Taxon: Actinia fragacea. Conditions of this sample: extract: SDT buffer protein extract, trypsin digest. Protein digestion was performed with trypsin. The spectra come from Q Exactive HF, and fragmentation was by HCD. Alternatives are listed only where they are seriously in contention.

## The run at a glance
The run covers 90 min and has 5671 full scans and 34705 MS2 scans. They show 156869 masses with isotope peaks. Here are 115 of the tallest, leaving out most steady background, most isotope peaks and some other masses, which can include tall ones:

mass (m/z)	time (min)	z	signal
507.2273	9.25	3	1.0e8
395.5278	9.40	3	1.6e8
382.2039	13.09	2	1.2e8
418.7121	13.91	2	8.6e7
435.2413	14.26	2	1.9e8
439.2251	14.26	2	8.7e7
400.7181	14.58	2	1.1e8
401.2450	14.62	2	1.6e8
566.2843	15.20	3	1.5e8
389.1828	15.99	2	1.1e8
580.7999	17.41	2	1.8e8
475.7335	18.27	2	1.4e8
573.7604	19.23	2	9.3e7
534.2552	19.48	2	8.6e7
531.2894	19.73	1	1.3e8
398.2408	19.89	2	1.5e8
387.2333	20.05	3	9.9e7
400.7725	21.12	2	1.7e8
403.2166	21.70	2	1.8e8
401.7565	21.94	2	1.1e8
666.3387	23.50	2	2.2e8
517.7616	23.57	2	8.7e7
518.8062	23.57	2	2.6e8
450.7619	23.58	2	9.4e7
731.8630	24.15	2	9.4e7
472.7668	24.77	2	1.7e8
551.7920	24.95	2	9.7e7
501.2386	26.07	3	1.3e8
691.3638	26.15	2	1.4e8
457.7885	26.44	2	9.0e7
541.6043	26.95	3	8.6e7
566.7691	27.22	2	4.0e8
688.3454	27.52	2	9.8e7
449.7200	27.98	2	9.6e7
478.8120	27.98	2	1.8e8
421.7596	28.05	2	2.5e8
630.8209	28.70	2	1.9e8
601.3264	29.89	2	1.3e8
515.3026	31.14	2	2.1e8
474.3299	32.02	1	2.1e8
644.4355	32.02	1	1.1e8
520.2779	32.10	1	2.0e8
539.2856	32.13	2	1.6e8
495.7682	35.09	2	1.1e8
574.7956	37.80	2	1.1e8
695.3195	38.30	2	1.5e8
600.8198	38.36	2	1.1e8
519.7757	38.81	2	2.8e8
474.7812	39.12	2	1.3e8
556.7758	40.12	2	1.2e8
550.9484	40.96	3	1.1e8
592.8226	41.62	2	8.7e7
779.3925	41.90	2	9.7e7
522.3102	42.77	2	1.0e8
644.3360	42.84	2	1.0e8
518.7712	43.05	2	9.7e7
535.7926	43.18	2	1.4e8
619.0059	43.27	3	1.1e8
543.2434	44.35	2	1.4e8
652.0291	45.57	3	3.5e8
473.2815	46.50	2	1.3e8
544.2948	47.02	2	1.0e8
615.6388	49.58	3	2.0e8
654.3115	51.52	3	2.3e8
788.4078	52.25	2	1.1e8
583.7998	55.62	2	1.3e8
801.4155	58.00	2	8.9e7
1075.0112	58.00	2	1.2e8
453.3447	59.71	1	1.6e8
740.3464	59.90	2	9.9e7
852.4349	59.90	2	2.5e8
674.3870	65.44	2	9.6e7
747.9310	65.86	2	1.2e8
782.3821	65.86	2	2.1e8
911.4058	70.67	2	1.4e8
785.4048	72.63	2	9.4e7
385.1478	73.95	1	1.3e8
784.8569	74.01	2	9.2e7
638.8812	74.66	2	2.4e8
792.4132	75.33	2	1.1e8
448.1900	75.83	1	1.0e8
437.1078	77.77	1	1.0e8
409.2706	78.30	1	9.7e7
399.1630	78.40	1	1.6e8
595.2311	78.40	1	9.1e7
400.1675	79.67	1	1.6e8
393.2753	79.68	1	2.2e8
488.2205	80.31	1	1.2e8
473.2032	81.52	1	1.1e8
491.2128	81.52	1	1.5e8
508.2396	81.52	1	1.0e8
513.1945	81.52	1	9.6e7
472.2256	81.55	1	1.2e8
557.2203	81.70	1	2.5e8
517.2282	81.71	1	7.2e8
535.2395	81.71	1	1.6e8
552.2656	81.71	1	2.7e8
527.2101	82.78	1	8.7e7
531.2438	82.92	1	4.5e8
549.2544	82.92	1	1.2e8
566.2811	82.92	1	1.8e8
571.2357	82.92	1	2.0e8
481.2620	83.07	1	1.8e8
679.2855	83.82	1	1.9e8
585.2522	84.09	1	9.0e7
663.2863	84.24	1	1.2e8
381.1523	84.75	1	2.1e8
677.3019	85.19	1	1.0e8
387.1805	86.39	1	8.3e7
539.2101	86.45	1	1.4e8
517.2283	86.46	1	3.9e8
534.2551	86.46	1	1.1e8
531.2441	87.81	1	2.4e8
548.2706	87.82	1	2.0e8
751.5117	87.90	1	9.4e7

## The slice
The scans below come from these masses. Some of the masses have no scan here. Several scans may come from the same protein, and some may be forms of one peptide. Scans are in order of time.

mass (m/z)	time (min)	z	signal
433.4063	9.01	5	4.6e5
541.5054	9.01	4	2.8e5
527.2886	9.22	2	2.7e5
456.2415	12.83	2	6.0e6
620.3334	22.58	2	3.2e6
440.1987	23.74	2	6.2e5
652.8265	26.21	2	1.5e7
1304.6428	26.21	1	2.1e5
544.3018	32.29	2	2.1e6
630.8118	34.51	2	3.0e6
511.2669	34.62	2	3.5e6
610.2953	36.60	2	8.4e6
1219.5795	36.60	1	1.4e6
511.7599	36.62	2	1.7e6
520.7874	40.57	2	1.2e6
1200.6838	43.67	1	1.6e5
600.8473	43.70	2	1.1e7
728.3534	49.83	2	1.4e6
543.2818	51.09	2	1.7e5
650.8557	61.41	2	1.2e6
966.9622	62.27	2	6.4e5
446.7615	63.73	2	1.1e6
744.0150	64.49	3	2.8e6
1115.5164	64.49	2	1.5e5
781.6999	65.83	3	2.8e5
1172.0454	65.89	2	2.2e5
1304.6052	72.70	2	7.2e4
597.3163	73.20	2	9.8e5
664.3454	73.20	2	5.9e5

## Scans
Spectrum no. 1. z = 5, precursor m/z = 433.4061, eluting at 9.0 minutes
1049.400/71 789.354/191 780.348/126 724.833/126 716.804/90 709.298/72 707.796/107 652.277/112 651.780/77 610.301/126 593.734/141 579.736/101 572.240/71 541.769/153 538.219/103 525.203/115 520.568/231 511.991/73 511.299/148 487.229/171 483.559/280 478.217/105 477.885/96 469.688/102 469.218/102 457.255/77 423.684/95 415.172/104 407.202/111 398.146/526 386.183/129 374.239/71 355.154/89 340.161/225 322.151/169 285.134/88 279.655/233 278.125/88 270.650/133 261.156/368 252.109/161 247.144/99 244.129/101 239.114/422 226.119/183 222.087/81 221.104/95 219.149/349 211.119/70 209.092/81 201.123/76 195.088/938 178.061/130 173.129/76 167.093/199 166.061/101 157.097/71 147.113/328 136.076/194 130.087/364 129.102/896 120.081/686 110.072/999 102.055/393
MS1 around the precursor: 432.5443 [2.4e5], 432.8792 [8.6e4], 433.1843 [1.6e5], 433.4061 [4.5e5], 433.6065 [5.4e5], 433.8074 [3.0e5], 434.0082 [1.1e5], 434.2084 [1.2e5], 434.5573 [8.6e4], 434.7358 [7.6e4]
Interpreted peaks:
  147.11 y1 +K
  261.16 y2 +N
  374.24 y3 +I
  511.30 y4 +H
  541.77 y9^2
  610.30 y10^2 +H
  407.20 y10^3
  724.83 y13^2 +GGD
  483.56 y13^3
  789.35 y14^2 +E
  340.16 b3 +TTH
  487.23 b4 +F
  129.10 y1-H2O
  130.09 y1-NH3
  244.13 y2-NH3
  780.35 y14-H2O^2
  322.15 b3-H2O
  469.22 b4-H2O
  386.18 THF internal
  102.06 immonium E
  110.07 immonium H
  120.08 immonium F
Sequences that fit: {"TTHFVEGGDHGNREDHINK": "good", "THTFVEGGDHGNREDHINK": "speculative"}
The peaks leave doubt about the order of one residue pair.
Protein: Large ribosomal subunit protein uL30 (LOC116297251, A0A6P8I9H4, Actinia tenebrosa)

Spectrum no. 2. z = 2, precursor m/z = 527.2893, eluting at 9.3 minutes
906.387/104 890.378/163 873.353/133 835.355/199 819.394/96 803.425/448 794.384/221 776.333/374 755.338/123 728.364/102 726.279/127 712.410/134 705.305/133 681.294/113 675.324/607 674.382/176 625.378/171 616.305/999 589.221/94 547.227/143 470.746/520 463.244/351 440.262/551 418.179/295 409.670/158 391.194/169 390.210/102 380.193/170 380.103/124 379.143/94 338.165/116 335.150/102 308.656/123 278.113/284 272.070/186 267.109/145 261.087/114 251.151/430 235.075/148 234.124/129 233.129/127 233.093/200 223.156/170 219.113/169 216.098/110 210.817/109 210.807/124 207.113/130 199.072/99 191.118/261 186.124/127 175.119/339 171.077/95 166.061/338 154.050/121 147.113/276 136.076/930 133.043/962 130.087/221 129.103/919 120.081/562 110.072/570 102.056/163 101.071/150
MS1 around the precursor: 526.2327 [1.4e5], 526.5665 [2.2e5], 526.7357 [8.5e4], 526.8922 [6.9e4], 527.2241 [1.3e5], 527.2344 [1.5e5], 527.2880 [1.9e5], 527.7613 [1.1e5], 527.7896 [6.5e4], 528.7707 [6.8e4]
Interpreted peaks:
  147.11 y1 +K
  674.38 y6
  803.43 y7 +E
  470.75 y8^2 +H
  251.15 b2 +IH
  380.19 b3 +E
  794.38 b7
  129.10 y1-H2O
  130.09 y1-NH3
  223.16 a2
  102.06 immonium E
  110.07 immonium H
Sequences that fit: {"IHEVSNNIK": "firm"}
Protein: Protein MIX23 (LOC116289922, A0A6P8HCC2, Actinia tenebrosa)

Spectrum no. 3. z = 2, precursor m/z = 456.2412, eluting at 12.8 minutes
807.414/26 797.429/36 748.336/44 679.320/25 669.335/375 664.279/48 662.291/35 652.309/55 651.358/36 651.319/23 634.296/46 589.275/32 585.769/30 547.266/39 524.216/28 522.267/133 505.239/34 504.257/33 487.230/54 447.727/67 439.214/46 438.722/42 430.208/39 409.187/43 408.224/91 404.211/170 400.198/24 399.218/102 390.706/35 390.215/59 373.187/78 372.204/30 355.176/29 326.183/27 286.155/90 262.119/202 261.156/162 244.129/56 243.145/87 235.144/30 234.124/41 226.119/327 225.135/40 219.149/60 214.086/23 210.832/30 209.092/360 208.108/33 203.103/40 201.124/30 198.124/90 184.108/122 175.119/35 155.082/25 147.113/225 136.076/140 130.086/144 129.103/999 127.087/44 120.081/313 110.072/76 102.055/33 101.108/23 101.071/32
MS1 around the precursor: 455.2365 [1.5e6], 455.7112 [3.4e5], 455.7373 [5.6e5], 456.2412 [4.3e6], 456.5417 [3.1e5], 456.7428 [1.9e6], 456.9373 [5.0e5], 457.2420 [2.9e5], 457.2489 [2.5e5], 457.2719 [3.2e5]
Interpreted peaks:
  147.11 y1 +K
  261.16 y2 +N
  408.22 y3 +F
  522.27 y4 +N
  669.34 y5 +F
  797.43 y6 +K
  399.22 y6^2
  243.15 b2 +NK
  390.22 b3 +F
  504.26 b4 +N
  651.32 b5 +F
  129.10 y1-H2O
  130.09 y1-NH3
  244.13 y2-NH3
  505.24 y4-NH3
  652.31 y5-NH3
  390.71 y6-NH3^2
  225.14 b2-H2O
  226.12 b2-NH3
  372.20 b3-H2O
  373.19 b3-NH3
  487.23 b4-NH3
  634.30 b5-NH3
  748.34 b6-NH3
  447.73 prec-NH3^2
  234.12 FN-CO internal
  262.12 FN internal
  409.19 FNF internal
  101.11 immonium K
  120.08 immonium F
Sequences that fit: {"NKFNFNK": "firm"}
Protein: Metalloendopeptidase (LOC116306207, A0A6P8J3F8, Actinia tenebrosa)

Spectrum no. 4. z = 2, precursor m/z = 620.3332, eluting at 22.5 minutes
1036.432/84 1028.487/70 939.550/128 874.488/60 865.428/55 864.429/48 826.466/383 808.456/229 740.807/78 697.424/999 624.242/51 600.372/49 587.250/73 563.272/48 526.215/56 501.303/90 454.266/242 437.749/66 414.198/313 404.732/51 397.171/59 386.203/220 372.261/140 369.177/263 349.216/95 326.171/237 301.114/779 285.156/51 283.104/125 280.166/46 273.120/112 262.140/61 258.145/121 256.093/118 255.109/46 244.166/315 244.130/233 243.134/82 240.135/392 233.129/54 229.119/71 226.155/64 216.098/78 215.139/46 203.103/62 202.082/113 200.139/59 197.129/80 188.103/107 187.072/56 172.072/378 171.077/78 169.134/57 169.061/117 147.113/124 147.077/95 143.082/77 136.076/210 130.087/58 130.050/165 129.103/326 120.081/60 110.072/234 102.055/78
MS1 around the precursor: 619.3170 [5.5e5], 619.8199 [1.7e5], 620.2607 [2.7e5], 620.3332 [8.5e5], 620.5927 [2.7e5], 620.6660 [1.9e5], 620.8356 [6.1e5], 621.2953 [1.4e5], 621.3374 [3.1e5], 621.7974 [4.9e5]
Interpreted peaks:
  147.11 y1 +K
  244.17 y2 +P
  372.26 y3 +K
  501.30 y4 +E
  600.37 y5 +V
  697.42 y6 +P
  349.22 y6^2
  826.47 y7 +E
  939.55 y8 +I
  130.05 b1 +[+42.0106]-S
  187.07 b2 +G
  301.11 b3 +N
  414.20 b4 +I
  129.10 y1-H2O
  130.09 y1-NH3
  226.16 y2-H2O
  808.46 y7-H2O
  404.73 y7-H2O^2
  169.06 b2-H2O
  283.10 b3-H2O
  397.17 b4-NH3
  526.22 b5-NH3
  102.06 a1
  273.12 a3
  386.20 a4
  169.13 PV-CO internal
  172.07 GN internal
  197.13 PV internal
  215.14 IE-CO internal
  229.12 VE internal
  240.14 EK-H2O internal
  243.13 IE internal
  258.15 EK internal
  285.16 GNI internal
  326.17 EPV internal
  454.27 PVEK internal
Sequences that fit: {"[+42.0106]-SGNIEPVEKPK": "firm"}
Protein: Retinal dehydrogenase 1-like (LOC116308659, A0A6P8J5M4, Actinia tenebrosa)

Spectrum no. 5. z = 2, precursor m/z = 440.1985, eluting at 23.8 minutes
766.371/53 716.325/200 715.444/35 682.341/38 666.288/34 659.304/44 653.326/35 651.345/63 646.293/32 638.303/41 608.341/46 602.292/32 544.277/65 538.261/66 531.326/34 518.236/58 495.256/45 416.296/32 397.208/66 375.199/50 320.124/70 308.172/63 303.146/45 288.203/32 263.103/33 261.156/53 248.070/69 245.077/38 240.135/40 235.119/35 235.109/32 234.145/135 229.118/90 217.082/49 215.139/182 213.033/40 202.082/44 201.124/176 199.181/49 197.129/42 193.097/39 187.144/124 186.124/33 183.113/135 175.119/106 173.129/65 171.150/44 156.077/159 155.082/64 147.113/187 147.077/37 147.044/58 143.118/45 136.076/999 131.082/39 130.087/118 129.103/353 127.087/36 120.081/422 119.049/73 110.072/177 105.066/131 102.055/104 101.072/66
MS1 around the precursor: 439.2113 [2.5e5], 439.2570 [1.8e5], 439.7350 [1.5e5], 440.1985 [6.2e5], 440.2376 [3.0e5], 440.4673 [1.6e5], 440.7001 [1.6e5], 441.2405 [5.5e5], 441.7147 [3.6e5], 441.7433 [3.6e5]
Interpreted peaks:
  147.11 y1 +K
  234.15 y2 +S
  397.21 y3 +Y
  544.28 y4 +F
  659.30 y5 +D
  716.33 y6 +G
  129.10 y1-H2O
  130.09 y1-NH3
  193.10 a2
  320.12 GDF internal
  120.08 immonium F
  136.08 immonium Y
Sequences that fit: {"YGDFYSK": "firm"}
Protein: Glutathione hydrolase 1 proenzyme-like (LOC116287880, A0A6P8H4U7, Actinia tenebrosa)

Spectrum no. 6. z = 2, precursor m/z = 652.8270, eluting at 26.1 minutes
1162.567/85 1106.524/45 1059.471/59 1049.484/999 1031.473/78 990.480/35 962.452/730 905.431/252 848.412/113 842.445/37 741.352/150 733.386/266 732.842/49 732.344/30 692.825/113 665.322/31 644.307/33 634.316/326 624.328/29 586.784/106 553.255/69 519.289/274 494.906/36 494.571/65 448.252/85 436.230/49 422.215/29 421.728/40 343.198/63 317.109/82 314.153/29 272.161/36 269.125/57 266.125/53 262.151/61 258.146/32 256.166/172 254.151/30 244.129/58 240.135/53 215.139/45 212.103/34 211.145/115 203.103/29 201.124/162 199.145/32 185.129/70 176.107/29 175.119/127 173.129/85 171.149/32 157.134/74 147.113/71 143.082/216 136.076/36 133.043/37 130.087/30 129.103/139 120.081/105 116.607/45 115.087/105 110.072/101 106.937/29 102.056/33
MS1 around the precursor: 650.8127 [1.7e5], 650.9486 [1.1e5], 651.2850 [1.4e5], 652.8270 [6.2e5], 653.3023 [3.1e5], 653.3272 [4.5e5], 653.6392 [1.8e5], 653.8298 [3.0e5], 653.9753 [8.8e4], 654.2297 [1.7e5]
Interpreted peaks:
  175.12 y1 +R
  262.15 y2 +S
  448.25 y4 +SV
  519.29 y5 +A
  634.32 y6 +D
  733.39 y7 +V
  848.41 y8 +D
  905.43 y9 +G
  962.45 y10 +G
  1049.48 y11 +S
  1162.57 y12 +L
  143.08 b2 +AA
  256.17 b3 +L
  343.20 b4 +S
  1031.47 y11-H2O
  115.09 a2
  644.31 prec-NH3^2
  157.13 AL-CO internal
  173.13 LS-CO internal
  185.13 AL internal
  201.12 LS internal
  240.14 LSG-H2O internal
  254.15 ALS-H2O internal
  258.15 LSG internal
  272.16 ALS internal
  317.11 SGGD internal
Sequences that fit: {"AALSGGDVDASVSR": "firm"}
Protein: Metalloendopeptidase (LOC116306207, A0A6P8J3F8, Actinia tenebrosa)

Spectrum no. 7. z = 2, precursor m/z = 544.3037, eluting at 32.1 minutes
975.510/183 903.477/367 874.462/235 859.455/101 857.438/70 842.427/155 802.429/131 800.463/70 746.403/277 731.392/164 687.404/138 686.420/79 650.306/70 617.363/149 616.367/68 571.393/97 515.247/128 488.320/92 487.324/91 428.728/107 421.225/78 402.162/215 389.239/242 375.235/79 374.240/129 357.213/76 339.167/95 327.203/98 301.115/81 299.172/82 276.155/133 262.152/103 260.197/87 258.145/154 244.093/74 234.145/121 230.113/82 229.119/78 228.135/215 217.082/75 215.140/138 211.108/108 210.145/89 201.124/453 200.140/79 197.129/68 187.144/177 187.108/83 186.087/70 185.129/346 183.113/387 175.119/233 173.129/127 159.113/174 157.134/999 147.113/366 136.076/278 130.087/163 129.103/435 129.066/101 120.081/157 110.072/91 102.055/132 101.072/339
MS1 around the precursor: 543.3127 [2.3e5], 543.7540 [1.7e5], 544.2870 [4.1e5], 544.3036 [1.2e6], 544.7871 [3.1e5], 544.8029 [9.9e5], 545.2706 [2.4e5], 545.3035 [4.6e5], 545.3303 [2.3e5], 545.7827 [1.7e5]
Interpreted peaks:
  147.11 y1 +K
  276.16 y2 +E
  389.24 y3 +I
  687.40 y6 +NAI
  802.43 y7 +D
  903.48 y8 +T
  185.13 b2 +AL
  515.25 b5 +TDN
  129.10 y1-H2O
  130.09 y1-NH3
  258.15 y2-H2O
  157.13 a2
  299.17 NAI internal
  301.12 DNA internal
  402.16 TDNA internal
  102.06 immonium E
Sequences that fit: {"ALTDNAIIEK": "firm"}
Protein: Large ribosomal subunit protein uL30 (LOC116297251, A0A6P8I9H4, Actinia tenebrosa)

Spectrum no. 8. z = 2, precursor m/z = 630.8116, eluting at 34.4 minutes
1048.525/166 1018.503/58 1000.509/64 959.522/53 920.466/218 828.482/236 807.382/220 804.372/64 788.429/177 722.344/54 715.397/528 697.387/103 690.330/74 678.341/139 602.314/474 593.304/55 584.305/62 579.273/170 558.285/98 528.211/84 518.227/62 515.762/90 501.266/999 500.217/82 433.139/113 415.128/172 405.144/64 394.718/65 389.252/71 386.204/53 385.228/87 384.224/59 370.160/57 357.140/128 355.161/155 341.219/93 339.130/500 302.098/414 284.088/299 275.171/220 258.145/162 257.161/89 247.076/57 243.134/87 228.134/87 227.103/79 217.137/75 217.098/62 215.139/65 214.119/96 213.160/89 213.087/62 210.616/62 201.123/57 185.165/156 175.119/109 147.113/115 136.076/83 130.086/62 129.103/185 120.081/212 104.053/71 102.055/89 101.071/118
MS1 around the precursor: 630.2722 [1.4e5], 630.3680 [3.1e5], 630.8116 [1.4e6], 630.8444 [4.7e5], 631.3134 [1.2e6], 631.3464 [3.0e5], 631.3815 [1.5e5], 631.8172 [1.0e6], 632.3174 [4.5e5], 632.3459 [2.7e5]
Interpreted peaks:
  147.11 y1 +K
  275.17 y2 +Q
  501.27 y4 +PE
  602.31 y5 +T
  715.40 y6 +L
  828.48 y7 +L
  959.52 y8 +M
  302.10 b3 +EGD
  433.14 b4 +M
  129.10 y1-H2O
  130.09 y1-NH3
  257.16 y2-H2O
  258.15 y2-NH3
  386.20 y3-H2O
  584.31 y5-H2O
  697.39 y6-H2O
  284.09 b3-H2O
  415.13 b4-H2O
  528.21 b5-H2O
  102.06 a1
  405.14 a4
  215.14 LT internal
  227.10 PE internal
  247.08 DM internal
  355.16 PEQ internal
  101.07 immonium Q
  104.05 immonium M
Sequences that fit: {"EGDMLLTPEQK": "tentative", "EGDMILTPEQK": "tentative"}
These differ only by I and L, which have the same mass.
Protein: Metalloendopeptidase (LOC116306207, A0A6P8J3F8, Actinia tenebrosa)

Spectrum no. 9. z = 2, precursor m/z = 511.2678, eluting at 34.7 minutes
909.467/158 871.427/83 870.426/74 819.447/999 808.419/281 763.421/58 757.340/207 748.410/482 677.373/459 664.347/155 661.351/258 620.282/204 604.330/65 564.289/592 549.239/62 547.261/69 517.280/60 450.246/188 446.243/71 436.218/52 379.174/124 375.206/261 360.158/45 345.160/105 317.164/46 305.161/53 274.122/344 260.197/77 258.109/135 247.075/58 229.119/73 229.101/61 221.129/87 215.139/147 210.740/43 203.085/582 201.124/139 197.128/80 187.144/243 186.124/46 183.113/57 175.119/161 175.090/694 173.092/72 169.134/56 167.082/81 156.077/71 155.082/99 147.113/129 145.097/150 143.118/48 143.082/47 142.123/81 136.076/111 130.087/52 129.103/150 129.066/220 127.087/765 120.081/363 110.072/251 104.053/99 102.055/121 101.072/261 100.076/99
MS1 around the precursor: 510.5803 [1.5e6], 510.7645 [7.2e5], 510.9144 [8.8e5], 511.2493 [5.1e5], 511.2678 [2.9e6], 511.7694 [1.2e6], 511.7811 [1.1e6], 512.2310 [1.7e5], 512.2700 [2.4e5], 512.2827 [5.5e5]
Interpreted peaks:
  175.12 y1 +R
  450.25 y4 +GAF
  564.29 y5 +N
  677.37 y6 +I
  748.41 y7 +A
  819.45 y8 +A
  203.09 b2 +AM
  274.12 b3 +A
  345.16 b4 +A
  305.16 y2-NH3
  547.26 y5-NH3
  175.09 a2
  317.16 a4
  101.07 GA-CO internal
  129.07 GA internal
  143.08 AA internal
  104.05 immonium M
  120.08 immonium F
Sequences that fit: {"AMAAINGAFR": "firm"}
Protein: Metalloendopeptidase (LOC116306207, A0A6P8J3F8, Actinia tenebrosa)
Likely also present: ITFGGSAEIK (2+, m/z 511.78): y1 147.11, b2 215.14, y2 260.20, y6 604.33, y7 661.35, y8 808.42, y9 909.47

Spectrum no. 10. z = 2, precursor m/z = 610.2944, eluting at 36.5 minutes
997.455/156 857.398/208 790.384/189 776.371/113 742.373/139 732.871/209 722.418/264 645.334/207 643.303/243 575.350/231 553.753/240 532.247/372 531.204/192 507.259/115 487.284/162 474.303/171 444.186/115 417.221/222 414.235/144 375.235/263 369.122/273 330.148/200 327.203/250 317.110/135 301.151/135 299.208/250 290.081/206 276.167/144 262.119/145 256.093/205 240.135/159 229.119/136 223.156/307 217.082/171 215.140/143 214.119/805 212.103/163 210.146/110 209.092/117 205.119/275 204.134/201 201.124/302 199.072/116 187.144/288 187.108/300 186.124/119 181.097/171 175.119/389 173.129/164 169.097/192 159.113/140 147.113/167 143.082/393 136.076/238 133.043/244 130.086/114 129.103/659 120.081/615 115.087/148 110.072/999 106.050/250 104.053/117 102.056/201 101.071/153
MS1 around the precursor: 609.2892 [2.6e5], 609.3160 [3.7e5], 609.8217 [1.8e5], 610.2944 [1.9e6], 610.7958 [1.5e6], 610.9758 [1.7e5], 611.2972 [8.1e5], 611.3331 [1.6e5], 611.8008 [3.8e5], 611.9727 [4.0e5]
Interpreted peaks:
  106.05 y1 +S
  205.12 y2 +V
  143.08 b2 +AA
  214.12 b3 +A
  327.20 b4 +L
  414.24 b5 +S
  643.30 b8 +GGD
  742.37 b9 +V
  857.40 b10 +D
  187.11 y2-H2O
  997.46 b12-H2O
  115.09 a2
  186.12 a3
  299.21 a4
  317.11 SGGD internal
Sequences that fit: {"AAALSGGDVDASVS": "firm"}
Protein: Metalloendopeptidase (LOC116306207, A0A6P8J3F8, Actinia tenebrosa)

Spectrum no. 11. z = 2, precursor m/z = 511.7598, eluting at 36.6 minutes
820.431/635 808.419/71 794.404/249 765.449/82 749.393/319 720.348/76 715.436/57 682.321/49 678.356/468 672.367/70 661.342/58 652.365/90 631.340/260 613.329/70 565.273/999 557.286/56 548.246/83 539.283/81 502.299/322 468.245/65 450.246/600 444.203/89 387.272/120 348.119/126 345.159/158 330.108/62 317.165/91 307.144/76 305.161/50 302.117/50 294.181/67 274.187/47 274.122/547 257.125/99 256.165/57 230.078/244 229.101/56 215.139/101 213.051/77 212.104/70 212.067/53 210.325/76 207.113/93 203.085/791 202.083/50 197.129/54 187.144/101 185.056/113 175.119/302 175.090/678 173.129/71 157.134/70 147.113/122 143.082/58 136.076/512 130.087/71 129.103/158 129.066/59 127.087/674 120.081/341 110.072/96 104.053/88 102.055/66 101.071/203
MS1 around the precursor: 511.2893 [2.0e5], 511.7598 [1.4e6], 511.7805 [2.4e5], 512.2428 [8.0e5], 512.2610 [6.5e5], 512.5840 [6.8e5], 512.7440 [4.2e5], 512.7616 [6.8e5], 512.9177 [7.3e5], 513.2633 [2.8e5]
Relative to scan 9, the neutral mass is about 0.98 Da heavier. The peaks in common include that scan's b2, b3, b4, y1 and y4. Moved by the same mass: scan 9's y5 to 565.27, y6 to 678.36, y7 to 749.39, y8 to 820.43.
Interpreted peaks:
  175.12 y1 +R
  450.25 y4 +GAF
  565.27 y5 +N[+0.9840]
  678.36 y6 +I
  749.39 y7 +A
  820.43 y8 +A
  203.09 b2 +AM
  274.12 b3 +A
  345.16 b4 +A
  305.16 y2-NH3
  548.25 y5-NH3
  175.09 a2
  317.17 a4
  101.07 GA-CO internal
  129.07 GA internal
  143.08 AA internal
  256.17 AAI internal
  104.05 immonium M
  120.08 immonium F
Sequences that fit: {"AMAAIN[+0.9840]GAFR": "firm"}
Protein: Metalloendopeptidase (LOC116306207, A0A6P8J3F8, Actinia tenebrosa)

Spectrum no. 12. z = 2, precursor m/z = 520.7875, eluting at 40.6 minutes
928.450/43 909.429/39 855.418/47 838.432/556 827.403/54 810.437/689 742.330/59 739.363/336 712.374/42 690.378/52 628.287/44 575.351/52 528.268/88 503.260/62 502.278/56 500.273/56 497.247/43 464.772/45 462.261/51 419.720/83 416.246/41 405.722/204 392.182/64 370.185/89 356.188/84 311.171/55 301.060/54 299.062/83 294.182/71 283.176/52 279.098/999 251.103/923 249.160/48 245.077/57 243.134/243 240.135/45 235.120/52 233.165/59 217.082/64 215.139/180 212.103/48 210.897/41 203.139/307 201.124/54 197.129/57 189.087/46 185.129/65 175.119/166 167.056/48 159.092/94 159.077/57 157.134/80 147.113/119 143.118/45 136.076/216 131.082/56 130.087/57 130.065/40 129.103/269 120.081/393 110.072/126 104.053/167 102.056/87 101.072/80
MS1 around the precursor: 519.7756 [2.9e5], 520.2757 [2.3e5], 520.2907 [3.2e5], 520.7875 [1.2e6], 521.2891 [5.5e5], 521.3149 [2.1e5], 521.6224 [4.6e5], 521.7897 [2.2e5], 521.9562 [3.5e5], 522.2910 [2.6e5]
Interpreted peaks:
  203.14 y2 +LA
  416.25 y5 +GGV
  528.27 b4
  739.36 b7 +PGG
  370.19 b7^2
  838.43 b8 +V
  419.72 b8^2
  185.13 y2-H2O
  500.27 a4
  810.44 a8
  101.07 immonium Q
  159.09 immonium W
Sequences that fit: {"GRQWPGGVLA": "tentative"}
Protein: Metalloendopeptidase (LOC116306207, A0A6P8J3F8, Actinia tenebrosa), if the peptide is right

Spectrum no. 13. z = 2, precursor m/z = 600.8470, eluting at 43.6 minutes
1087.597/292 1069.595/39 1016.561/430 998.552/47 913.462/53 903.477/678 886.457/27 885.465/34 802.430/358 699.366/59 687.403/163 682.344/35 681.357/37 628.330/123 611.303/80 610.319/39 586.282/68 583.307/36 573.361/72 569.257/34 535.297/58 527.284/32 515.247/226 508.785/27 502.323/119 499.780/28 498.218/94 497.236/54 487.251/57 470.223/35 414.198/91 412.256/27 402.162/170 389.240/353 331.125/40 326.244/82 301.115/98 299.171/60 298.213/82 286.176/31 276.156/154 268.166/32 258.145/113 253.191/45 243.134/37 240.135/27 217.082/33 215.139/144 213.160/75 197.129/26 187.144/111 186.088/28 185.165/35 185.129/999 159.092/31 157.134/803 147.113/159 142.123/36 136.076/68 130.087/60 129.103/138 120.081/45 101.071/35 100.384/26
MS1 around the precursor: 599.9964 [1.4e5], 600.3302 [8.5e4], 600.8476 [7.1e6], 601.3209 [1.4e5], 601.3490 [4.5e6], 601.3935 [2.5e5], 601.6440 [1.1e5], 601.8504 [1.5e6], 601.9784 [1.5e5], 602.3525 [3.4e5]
Compared with scan 7, the neutral mass is about 113.09 Da heavier. Shared peaks include that scan's y1, y2, y3, y6, y7 and y8. Shifted by that mass: that scan's b2 to 298.21 (b3 here), b5 to 628.33 (b6 here).
Interpreted peaks:
  147.11 y1 +K
  276.16 y2 +E
  389.24 y3 +I
  502.32 y4 +I
  573.36 y5 +A
  687.40 y6 +N
  802.43 y7 +D
  903.48 y8 +T
  1016.56 y9 +L
  508.79 y9^2
  1087.60 y10 +A
  185.13 b2 +IA
  298.21 b3 +L
  628.33 b6 +TDN
  699.37 b7 +A
  129.10 y1-H2O
  130.09 y1-NH3
  258.15 y2-H2O
  885.47 y8-H2O
  886.46 y8-NH3
  998.55 y9-H2O
  499.78 y9-H2O^2
  1069.60 y10-H2O
  535.30 y10-H2O^2
  610.32 b6-H2O
  611.30 b6-NH3
  681.36 b7-H2O
  682.34 b7-NH3
  157.13 a2
  186.09 NA internal
  187.14 LT-CO internal
  197.13 LT-H2O internal
  215.14 LT internal
  217.08 TD internal
  243.13 IE internal
  268.17 ALT-H2O internal
  286.18 ALT internal
  299.17 NAI internal
  301.12 DNA internal
  331.13 TDN internal
  402.16 TDNA internal
  412.26 NAII internal
  414.20 DNAI internal
Sequences that fit: {"IALTDNAIIEK": "firm"}
Protein: Large ribosomal subunit protein uL30 (LOC116297251, A0A6P8I9H4, Actinia tenebrosa)

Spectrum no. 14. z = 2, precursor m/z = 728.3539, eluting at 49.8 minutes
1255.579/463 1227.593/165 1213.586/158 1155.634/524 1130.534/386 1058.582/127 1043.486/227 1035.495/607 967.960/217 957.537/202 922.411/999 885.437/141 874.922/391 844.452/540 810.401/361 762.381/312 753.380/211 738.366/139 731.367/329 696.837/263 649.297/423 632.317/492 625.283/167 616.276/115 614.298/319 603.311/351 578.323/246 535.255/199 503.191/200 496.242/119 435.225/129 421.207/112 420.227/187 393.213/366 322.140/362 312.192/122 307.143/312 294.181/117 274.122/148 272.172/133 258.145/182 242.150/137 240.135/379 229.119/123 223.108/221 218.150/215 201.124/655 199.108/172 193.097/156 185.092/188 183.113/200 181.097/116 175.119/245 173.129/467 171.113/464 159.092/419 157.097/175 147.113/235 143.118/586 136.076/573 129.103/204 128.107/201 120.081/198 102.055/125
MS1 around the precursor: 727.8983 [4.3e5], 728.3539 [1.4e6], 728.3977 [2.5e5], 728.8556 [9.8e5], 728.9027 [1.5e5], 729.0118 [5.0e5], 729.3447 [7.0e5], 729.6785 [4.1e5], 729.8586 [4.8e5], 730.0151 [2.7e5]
Interpreted peaks:
  147.11 y1 +K
  218.15 y2 +A
  496.24 y4 +YD
  625.28 y5 +E
  738.37 y6 +I
  885.44 y7 +F
  1130.53 y10 +SGT
  1227.59 y11 +P
  614.30 y11^2
  229.12 b2 +LD
  129.10 y1-H2O
  201.12 a2
  603.31 PSGTFI internal
  102.06 immonium E
  120.08 immonium F
  136.08 immonium Y
Sequences that fit: {"LDPSGTFIEYDAK": "firm"}
Protein: Proteasome subunit alpha type (LOC116305451, A0A6P8IZM9, Actinia tenebrosa)

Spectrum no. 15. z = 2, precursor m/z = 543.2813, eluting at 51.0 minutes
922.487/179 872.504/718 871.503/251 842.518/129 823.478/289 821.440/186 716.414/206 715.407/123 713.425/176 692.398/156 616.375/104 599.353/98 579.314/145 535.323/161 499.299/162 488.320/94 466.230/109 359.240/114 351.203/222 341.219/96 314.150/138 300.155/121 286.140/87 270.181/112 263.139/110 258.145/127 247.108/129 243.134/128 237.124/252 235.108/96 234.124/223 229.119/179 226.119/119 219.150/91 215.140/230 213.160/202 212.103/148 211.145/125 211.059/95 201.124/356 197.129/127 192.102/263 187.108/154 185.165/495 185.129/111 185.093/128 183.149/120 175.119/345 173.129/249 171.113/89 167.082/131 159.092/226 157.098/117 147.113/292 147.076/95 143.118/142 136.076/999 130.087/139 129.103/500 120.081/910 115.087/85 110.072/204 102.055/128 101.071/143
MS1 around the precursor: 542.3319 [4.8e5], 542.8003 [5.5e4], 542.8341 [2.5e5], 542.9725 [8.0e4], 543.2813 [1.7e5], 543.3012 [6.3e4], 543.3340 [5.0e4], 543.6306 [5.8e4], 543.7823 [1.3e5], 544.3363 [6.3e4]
Interpreted peaks:
  147.11 y1 +K
  351.20 y3 +GF
  466.23 y4 +D
  579.31 y5 +L
  692.40 y6 +L
  821.44 y7 +E
  922.49 y8 +T
  129.10 y1-H2O
  130.09 y1-NH3
  247.11 b2-H2O
  237.12 a2
  286.14 LDG internal
  102.06 immonium E
  120.08 immonium F
  136.08 immonium Y
Sequences that fit: {"YTELLDGFK": "firm"}
Protein: Protein MIX23 (LOC116289922, A0A6P8HCC2, Actinia tenebrosa)

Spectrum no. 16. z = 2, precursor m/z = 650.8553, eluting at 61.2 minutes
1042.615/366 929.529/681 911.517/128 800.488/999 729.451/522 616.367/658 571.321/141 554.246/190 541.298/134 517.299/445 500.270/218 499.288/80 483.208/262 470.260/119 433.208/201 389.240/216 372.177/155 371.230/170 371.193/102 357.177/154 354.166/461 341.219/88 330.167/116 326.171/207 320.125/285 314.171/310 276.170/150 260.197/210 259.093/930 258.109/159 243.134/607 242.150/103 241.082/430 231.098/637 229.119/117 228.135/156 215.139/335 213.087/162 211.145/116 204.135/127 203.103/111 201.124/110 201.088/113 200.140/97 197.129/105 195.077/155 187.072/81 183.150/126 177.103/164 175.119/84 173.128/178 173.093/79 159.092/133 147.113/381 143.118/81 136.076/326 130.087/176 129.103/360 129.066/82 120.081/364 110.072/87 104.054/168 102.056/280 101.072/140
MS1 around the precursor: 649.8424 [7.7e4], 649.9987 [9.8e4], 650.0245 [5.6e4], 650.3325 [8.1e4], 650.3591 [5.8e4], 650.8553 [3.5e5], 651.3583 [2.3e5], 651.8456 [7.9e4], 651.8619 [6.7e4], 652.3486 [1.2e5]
Interpreted peaks:
  147.11 y1 +K
  260.20 y2 +I
  389.24 y3 +E
  517.30 y4 +Q
  616.37 y5 +V
  729.45 y6 +L
  800.49 y7 +A
  929.53 y8 +E
  1042.62 y9 +L
  259.09 b2 +EE
  372.18 b3 +L
  129.10 y1-H2O
  130.09 y1-NH3
  371.23 y3-H2O
  499.29 y4-H2O
  500.27 y4-NH3
  911.52 y8-H2O
  241.08 b2-H2O
  354.17 b3-H2O
  483.21 b4-H2O
  554.25 b5-H2O
  102.06 a1
  231.10 a2
  173.09 EA-CO internal
  200.14 VQ-CO internal
  201.09 EA internal
  215.14 EL-CO internal
  228.14 VQ internal
  243.13 EL internal
  258.11 QE internal
  314.17 LEA internal
  341.22 LVQ internal
  357.18 VQE internal
  371.19 QEI internal
  470.26 LVQE internal
  101.07 immonium Q
Sequences that fit: {"EELEALVQEIK": "firm"}
Protein: Proteasome subunit alpha type (LOC116305451, A0A6P8IZM9, Actinia tenebrosa)

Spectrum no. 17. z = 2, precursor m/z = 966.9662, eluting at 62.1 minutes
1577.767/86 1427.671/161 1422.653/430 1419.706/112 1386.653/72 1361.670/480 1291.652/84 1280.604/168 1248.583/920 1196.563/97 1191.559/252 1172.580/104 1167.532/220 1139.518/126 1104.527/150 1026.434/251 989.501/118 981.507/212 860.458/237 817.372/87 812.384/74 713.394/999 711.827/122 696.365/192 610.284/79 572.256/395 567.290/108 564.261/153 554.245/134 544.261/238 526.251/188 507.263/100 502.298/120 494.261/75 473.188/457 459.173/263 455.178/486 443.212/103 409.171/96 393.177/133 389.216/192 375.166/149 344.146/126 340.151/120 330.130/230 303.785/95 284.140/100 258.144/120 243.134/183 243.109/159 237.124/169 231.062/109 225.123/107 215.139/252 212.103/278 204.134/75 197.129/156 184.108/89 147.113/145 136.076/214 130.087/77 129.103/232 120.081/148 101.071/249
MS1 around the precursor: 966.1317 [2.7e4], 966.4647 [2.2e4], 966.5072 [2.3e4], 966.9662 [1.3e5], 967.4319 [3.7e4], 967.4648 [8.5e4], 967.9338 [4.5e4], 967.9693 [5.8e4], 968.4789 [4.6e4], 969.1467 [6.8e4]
Interpreted peaks:
  147.11 y1 +K
  204.13 y2 +G
  564.26 y6
  1167.53 y11
  1280.60 y12 +I
  1427.67 y13 +F
  393.18 b3 +YTQ
  129.10 y1-H2O
  130.09 y1-NH3
  375.17 b3-H2O
  237.12 a2
  101.07 immonium Q
  120.08 immonium F
  136.08 immonium Y
Sequences that fit: {"YTQLFINNEFVDSASGK": "good"}
Protein: Retinal dehydrogenase 1-like (LOC116308659, A0A6P8J5M4, Actinia tenebrosa)

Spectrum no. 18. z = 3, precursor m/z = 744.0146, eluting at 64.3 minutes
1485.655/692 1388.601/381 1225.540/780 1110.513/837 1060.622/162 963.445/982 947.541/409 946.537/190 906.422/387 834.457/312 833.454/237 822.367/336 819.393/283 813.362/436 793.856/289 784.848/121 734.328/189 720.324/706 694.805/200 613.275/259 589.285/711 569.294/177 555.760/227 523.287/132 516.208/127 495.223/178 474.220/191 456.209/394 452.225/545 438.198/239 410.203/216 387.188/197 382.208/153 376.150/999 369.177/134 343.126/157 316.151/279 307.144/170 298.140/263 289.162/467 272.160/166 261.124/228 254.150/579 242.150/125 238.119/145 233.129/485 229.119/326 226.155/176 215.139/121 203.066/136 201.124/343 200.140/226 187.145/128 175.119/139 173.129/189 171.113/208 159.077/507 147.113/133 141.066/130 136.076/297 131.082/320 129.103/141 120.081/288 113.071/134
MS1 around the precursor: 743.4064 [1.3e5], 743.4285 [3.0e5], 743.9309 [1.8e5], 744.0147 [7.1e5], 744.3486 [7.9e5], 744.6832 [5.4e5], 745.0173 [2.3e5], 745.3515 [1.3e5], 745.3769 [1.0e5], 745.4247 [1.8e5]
Interpreted peaks:
  175.12 y1 +R
  289.16 y3 +GG
  452.23 y4 +Y
  589.29 y5 +H
  720.32 y6 +M
  819.39 y7 +V
  410.20 y7^2
  906.42 y8 +S
  963.45 y9 +G
  1110.51 y10 +F
  555.76 y10^2
  1225.54 y11 +D
  613.28 y11^2
  1388.60 y12 +Y
  694.81 y12^2
  1485.66 y13 +P
  793.86 y14^2 +T
  822.37 y15^2 +G
  159.08 b2 +GT
  272.16 b3 +I
  387.19 b4 +D
  474.22 b5 +S
  734.33 y13-H2O^2
  784.85 y14-H2O^2
  813.36 y15-H2O^2
  141.07 b2-H2O
  254.15 b3-H2O
  369.18 b4-H2O
  456.21 b5-H2O
  569.29 b6-H2O
  131.08 a2
  171.11 LG internal
  173.13 SL-CO internal
  187.15 TI-CO internal
  201.12 SL internal
  203.07 DS internal
  215.14 TI internal
  229.12 ID internal
  233.13 PY-CO internal
  261.12 PY internal
  298.14 IDS-H2O internal
  316.15 IDS internal
  376.15 PYD internal
  120.08 immonium F
  136.08 immonium Y
Sequences that fit: {"GTIDSLGTPYDFGSVMHYGGR": "firm"}
Protein: Metalloendopeptidase (LOC116306207, A0A6P8J3F8, Actinia tenebrosa)

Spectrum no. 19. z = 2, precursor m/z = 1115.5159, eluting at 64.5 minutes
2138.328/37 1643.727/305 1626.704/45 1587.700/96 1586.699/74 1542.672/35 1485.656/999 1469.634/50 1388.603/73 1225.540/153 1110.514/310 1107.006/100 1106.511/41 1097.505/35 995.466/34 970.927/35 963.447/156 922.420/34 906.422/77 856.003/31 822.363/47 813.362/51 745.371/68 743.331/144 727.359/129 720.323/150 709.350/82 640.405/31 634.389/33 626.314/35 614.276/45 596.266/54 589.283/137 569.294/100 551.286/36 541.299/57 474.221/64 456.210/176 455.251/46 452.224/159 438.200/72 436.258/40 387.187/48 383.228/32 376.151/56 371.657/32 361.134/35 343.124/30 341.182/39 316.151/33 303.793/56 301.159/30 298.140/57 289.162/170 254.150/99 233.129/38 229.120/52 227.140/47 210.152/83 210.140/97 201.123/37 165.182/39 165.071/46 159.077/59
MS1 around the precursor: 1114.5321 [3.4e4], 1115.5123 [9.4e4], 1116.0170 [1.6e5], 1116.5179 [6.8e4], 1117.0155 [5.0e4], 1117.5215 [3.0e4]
Same neutral mass as scan 18, in a different charge state and at about the same time. Shared peaks include that scan's y6, y8, y9, y10, y11, y12, y13 and y15^2.
Interpreted peaks:
  289.16 y3 +GGR
  452.22 y4 +Y
  589.28 y5 +H
  720.32 y6 +M
  906.42 y8 +SV
  963.45 y9 +G
  1110.51 y10 +F
  1225.54 y11 +D
  1388.60 y12 +Y
  1485.66 y13 +P
  743.33 y13^2
  1586.70 y14 +T
  1643.73 y15 +G
  822.36 y15^2
  922.42 y17^2 +SL
  159.08 b2 +GT
  387.19 b4 +ID
  474.22 b5 +S
  745.37 b8 +LGT
  1626.70 y15-NH3
  813.36 y15-H2O^2
  970.93 y18-H2O^2
  254.15 b3-H2O
  456.21 b5-H2O
  569.29 b6-H2O
  626.31 b7-H2O
  727.36 b8-H2O
  1106.51 prec-H2O^2
  1107.01 prec-NH3^2
  201.12 SL internal
  229.12 ID internal
  298.14 IDS-H2O internal
  316.15 IDS internal
  376.15 PYD internal
  1587.70 y14 M+1
Sequences that fit: {"GTIDSLGTPYDFGSVMHYGGR": "firm"}
Protein: Metalloendopeptidase (LOC116306207, A0A6P8J3F8, Actinia tenebrosa)

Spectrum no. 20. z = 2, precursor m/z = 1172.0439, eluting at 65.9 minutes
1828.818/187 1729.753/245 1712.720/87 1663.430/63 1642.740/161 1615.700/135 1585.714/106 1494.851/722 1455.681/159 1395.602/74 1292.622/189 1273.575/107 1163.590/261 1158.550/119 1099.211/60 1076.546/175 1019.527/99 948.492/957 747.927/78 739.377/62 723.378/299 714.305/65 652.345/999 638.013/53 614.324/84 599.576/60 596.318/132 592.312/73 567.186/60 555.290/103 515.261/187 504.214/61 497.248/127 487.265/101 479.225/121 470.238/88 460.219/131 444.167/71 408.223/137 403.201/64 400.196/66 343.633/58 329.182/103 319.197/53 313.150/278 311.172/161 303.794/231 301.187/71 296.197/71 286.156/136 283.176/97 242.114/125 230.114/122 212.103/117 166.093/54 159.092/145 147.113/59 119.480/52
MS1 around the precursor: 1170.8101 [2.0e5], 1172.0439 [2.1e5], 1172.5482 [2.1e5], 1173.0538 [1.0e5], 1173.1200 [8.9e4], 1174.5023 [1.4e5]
Interpreted peaks:
  147.11 y1 +K
  408.22 y4 +GGF
  555.29 y5 +F
  652.35 y6 +P
  723.38 y7 +A
  948.49 y9 +PQ
  1019.53 y10 +A
  1076.55 y11 +G
  1163.59 y12 +S
  1292.62 y13 +E
  1455.68 y14 +Y
  1615.70 y15 +C[+57.0215]
  1729.75 y16 +N
  1828.82 y17 +V
  230.11 b3 +AGT
  329.18 b4 +V
  515.26 b5 +W
  614.32 b6 +V
  1395.60 b13
  1712.72 y16-NH3
  212.10 b3-H2O
  311.17 b4-H2O
  497.25 b5-H2O
  596.32 b6-H2O
  301.19 a4
  487.27 a5
  286.16 VW internal
  313.15 SGAP internal
  400.20 WVN internal
  567.19 NC[+57.0215]YE internal
  159.09 immonium W
Sequences that fit: {"AGTVWVNC[+57.0215]YESGAPQAPFGGFK": "good"}
Protein: Retinal dehydrogenase 1-like (LOC116308659, A0A6P8J5M4, Actinia tenebrosa)

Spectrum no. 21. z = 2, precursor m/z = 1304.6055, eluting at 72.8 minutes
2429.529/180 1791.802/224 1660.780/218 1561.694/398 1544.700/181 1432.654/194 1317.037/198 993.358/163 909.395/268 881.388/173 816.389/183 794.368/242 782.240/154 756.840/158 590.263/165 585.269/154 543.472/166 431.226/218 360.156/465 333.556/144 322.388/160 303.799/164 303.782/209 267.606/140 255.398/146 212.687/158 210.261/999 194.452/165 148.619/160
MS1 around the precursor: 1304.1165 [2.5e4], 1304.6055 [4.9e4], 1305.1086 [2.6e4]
Interpreted peaks:
  794.37 y6
  909.40 y7 +D
  1432.65 y12
  1561.69 y13 +E
  1660.78 y14 +V
  1791.80 y15 +M
  816.39 b8
  1544.70 y13-NH3
  585.27 b6-NH3
  360.16 PFD internal
  590.26 PFDVM internal
Sequences that fit: {"SVGNPFDVMVEQGPQIDQEQFDK isolated at M+1": "good"}
Protein: Retinal dehydrogenase 1-like (LOC116308659, A0A6P8J5M4, Actinia tenebrosa)

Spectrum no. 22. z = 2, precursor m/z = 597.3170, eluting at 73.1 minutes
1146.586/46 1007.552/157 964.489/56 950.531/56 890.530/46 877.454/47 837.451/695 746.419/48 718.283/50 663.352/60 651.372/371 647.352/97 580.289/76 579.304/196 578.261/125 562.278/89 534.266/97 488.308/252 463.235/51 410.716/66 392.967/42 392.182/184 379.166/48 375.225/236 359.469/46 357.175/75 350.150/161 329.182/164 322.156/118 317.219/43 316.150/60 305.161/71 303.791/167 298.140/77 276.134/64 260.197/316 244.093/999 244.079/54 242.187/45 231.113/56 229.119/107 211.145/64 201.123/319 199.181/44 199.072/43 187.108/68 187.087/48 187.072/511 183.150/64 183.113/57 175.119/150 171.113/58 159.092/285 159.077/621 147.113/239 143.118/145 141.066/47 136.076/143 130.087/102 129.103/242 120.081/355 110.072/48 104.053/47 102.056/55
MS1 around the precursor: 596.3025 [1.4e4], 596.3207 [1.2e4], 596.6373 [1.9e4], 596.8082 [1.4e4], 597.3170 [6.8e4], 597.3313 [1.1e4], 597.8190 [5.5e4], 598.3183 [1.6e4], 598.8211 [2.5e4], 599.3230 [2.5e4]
Interpreted peaks:
  147.11 y1 +K
  260.20 y2 +L
  375.23 y3 +D
  488.31 y4 +L
  651.37 y5 +Y
  837.45 y6 +W
  950.53 y7 +L
  1007.55 y8 +G
  187.07 b2 +DA
  244.09 b3 +G
  357.18 b4 +L
  129.10 y1-H2O
  130.09 y1-NH3
  242.19 y2-H2O
  410.72 y6-NH3^2
  159.08 a2
  329.18 a4
  143.12 GL-CO internal
  171.11 GL internal
  201.12 LD-CO internal
  229.12 LD internal
  322.16 WY-CO internal
  350.15 WY internal
  392.18 YLD internal
  463.24 LWY internal
  578.26 WYLD internal
  136.08 immonium Y
  159.09 immonium W
Sequences that fit: {"DAGLWYLDLK": "firm"}
Protein: Hydroxysteroid dehydrogenase-like protein 2 (LOC116299747, A0A6P8IDJ4, Actinia tenebrosa)

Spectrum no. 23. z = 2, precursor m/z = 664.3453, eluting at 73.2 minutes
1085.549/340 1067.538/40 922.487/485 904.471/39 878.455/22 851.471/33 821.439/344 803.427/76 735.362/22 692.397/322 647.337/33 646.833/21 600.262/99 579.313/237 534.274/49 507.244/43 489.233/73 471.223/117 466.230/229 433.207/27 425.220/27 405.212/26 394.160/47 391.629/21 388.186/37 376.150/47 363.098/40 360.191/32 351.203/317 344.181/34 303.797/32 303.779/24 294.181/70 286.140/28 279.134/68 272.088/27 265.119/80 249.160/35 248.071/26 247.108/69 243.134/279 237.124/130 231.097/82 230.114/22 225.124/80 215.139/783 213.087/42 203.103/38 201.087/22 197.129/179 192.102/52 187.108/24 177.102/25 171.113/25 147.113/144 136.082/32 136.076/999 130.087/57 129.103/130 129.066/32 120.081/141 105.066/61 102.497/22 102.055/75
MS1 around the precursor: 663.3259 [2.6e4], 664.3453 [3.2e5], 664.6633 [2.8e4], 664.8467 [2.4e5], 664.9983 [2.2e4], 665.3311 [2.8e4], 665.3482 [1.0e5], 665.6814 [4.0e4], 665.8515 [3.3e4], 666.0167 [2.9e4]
Relative to scan 15, the neutral mass is about 242.13 Da heavier. Recurring here: that scan's y1, y3, y4, y5, y6, y7 and y8.
Interpreted peaks:
  147.11 y1 +K
  294.18 y2 +F
  351.20 y3 +G
  466.23 y4 +D
  579.31 y5 +L
  692.40 y6 +L
  821.44 y7 +E
  922.49 y8 +T
  1085.55 y9 +Y
  243.13 b2 +EL
  507.24 b4 +YT
  129.10 y1-H2O
  130.09 y1-NH3
  803.43 y7-H2O
  904.47 y8-H2O
  1067.54 y9-H2O
  534.27 y9-H2O^2
  225.12 b2-H2O
  388.19 b3-H2O
  489.23 b4-H2O
  102.06 a1
  215.14 a2
  203.10 TE-CO internal
  213.09 TE-H2O internal
  231.10 TE internal
  237.12 YT-CO internal
  247.11 YT-H2O internal
  265.12 YT internal
  286.14 LDG internal
  344.18 TEL internal
  376.15 YTE-H2O internal
  394.16 YTE internal
  433.21 LDGF internal
  120.08 immonium F
  136.08 immonium Y
Sequences that fit: {"ELYTELLDGFK": "firm"}
Protein: Protein MIX23 (LOC116289922, A0A6P8HCC2, Actinia tenebrosa)

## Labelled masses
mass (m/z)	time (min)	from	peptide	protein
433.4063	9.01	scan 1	TTHFVEGGDHGNREDHINK	Large ribosomal subunit protein uL30 (A0A6P8I9H4)
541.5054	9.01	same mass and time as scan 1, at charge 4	TTHFVEGGDHGNREDHINK	Large ribosomal subunit protein uL30 (A0A6P8I9H4)
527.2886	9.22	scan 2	IHEVSNNIK	Protein MIX23 (A0A6P8HCC2)
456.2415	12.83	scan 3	NKFNFNK	Metalloendopeptidase (A0A6P8J3F8)
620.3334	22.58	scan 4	[+42.0106]-SGNIEPVEKPK	Retinal dehydrogenase 1-like (A0A6P8J5M4)
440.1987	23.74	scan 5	YGDFYSK	Glutathione hydrolase 1 proenzyme-like (A0A6P8H4U7)
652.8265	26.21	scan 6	AALSGGDVDASVSR	Metalloendopeptidase (A0A6P8J3F8)
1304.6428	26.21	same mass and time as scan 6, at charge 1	AALSGGDVDASVSR	Metalloendopeptidase (A0A6P8J3F8)
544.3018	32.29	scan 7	ALTDNAIIEK	Large ribosomal subunit protein uL30 (A0A6P8I9H4)
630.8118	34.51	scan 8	EGDMLLTPEQK (I or L uncertain)	Metalloendopeptidase (A0A6P8J3F8)
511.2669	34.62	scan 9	AMAAINGAFR	Metalloendopeptidase (A0A6P8J3F8)
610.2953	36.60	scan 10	AAALSGGDVDASVS	Metalloendopeptidase (A0A6P8J3F8)
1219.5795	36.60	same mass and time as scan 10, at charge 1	AAALSGGDVDASVS	Metalloendopeptidase (A0A6P8J3F8)
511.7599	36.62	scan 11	AMAAIN[+0.9840]GAFR	Metalloendopeptidase (A0A6P8J3F8)
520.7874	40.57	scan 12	GRQWPGGVLA (uncertain)	Metalloendopeptidase (A0A6P8J3F8), if the peptide is right
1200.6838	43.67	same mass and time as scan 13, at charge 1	IALTDNAIIEK	Large ribosomal subunit protein uL30 (A0A6P8I9H4)
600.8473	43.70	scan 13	IALTDNAIIEK	Large ribosomal subunit protein uL30 (A0A6P8I9H4)
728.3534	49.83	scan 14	LDPSGTFIEYDAK	Proteasome subunit alpha type (A0A6P8IZM9)
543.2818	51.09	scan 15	YTELLDGFK	Protein MIX23 (A0A6P8HCC2)
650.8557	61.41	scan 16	EELEALVQEIK	Proteasome subunit alpha type (A0A6P8IZM9)
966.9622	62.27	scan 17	YTQLFINNEFVDSASGK	Retinal dehydrogenase 1-like (A0A6P8J5M4)
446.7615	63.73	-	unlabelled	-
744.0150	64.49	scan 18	GTIDSLGTPYDFGSVMHYGGR	Metalloendopeptidase (A0A6P8J3F8)
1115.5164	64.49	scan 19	GTIDSLGTPYDFGSVMHYGGR	Metalloendopeptidase (A0A6P8J3F8)
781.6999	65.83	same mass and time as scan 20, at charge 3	AGTVWVNC[+57.0215]YESGAPQAPFGGFK	Retinal dehydrogenase 1-like (A0A6P8J5M4)
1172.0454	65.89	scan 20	AGTVWVNC[+57.0215]YESGAPQAPFGGFK	Retinal dehydrogenase 1-like (A0A6P8J5M4)
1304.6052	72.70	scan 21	SVGNPFDVMVEQGPQIDQEQFDK isolated at M+1	Retinal dehydrogenase 1-like (A0A6P8J5M4)
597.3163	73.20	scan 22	DAGLWYLDLK	Hydroxysteroid dehydrogenase-like protein 2 (A0A6P8IDJ4)
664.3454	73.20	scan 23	ELYTELLDGFK	Protein MIX23 (A0A6P8HCC2)

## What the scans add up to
- Scans 1, 7 and 13: 3 peptides of Large ribosomal subunit protein uL30 (LOC116297251, A0A6P8I9H4, Actinia tenebrosa). These scans cover residues 164-174 and 221-239 of its 245 residues.
- Scans 2, 15 and 23: 3 peptides of Protein MIX23 (LOC116289922, A0A6P8HCC2, Actinia tenebrosa). These scans cover residues 59-69 and 79-87 of its 146 residues.
- Scans 3, 6, 8, 9, 10, 11, 18 and 19: 6 peptides of Metalloendopeptidase (LOC116306207, A0A6P8J3F8, Actinia tenebrosa). These scans cover residues 29-54, 81-90, 177-183 and 187-207 of its 298 residues. Scan 12 may belong here too.
- Scans 4, 17, 20 and 21: 4 peptides of Retinal dehydrogenase 1-like (LOC116308659, A0A6P8J5M4, Actinia tenebrosa). These scans cover residues 2-12, 15-31, 325-347 and 443-464 of its 495 residues.
- Scans 14 and 16: 2 peptides of Proteasome subunit alpha type (LOC116305451, A0A6P8IZM9, Actinia tenebrosa). These scans cover residues 156-168 and 232-242 of its 242 residues.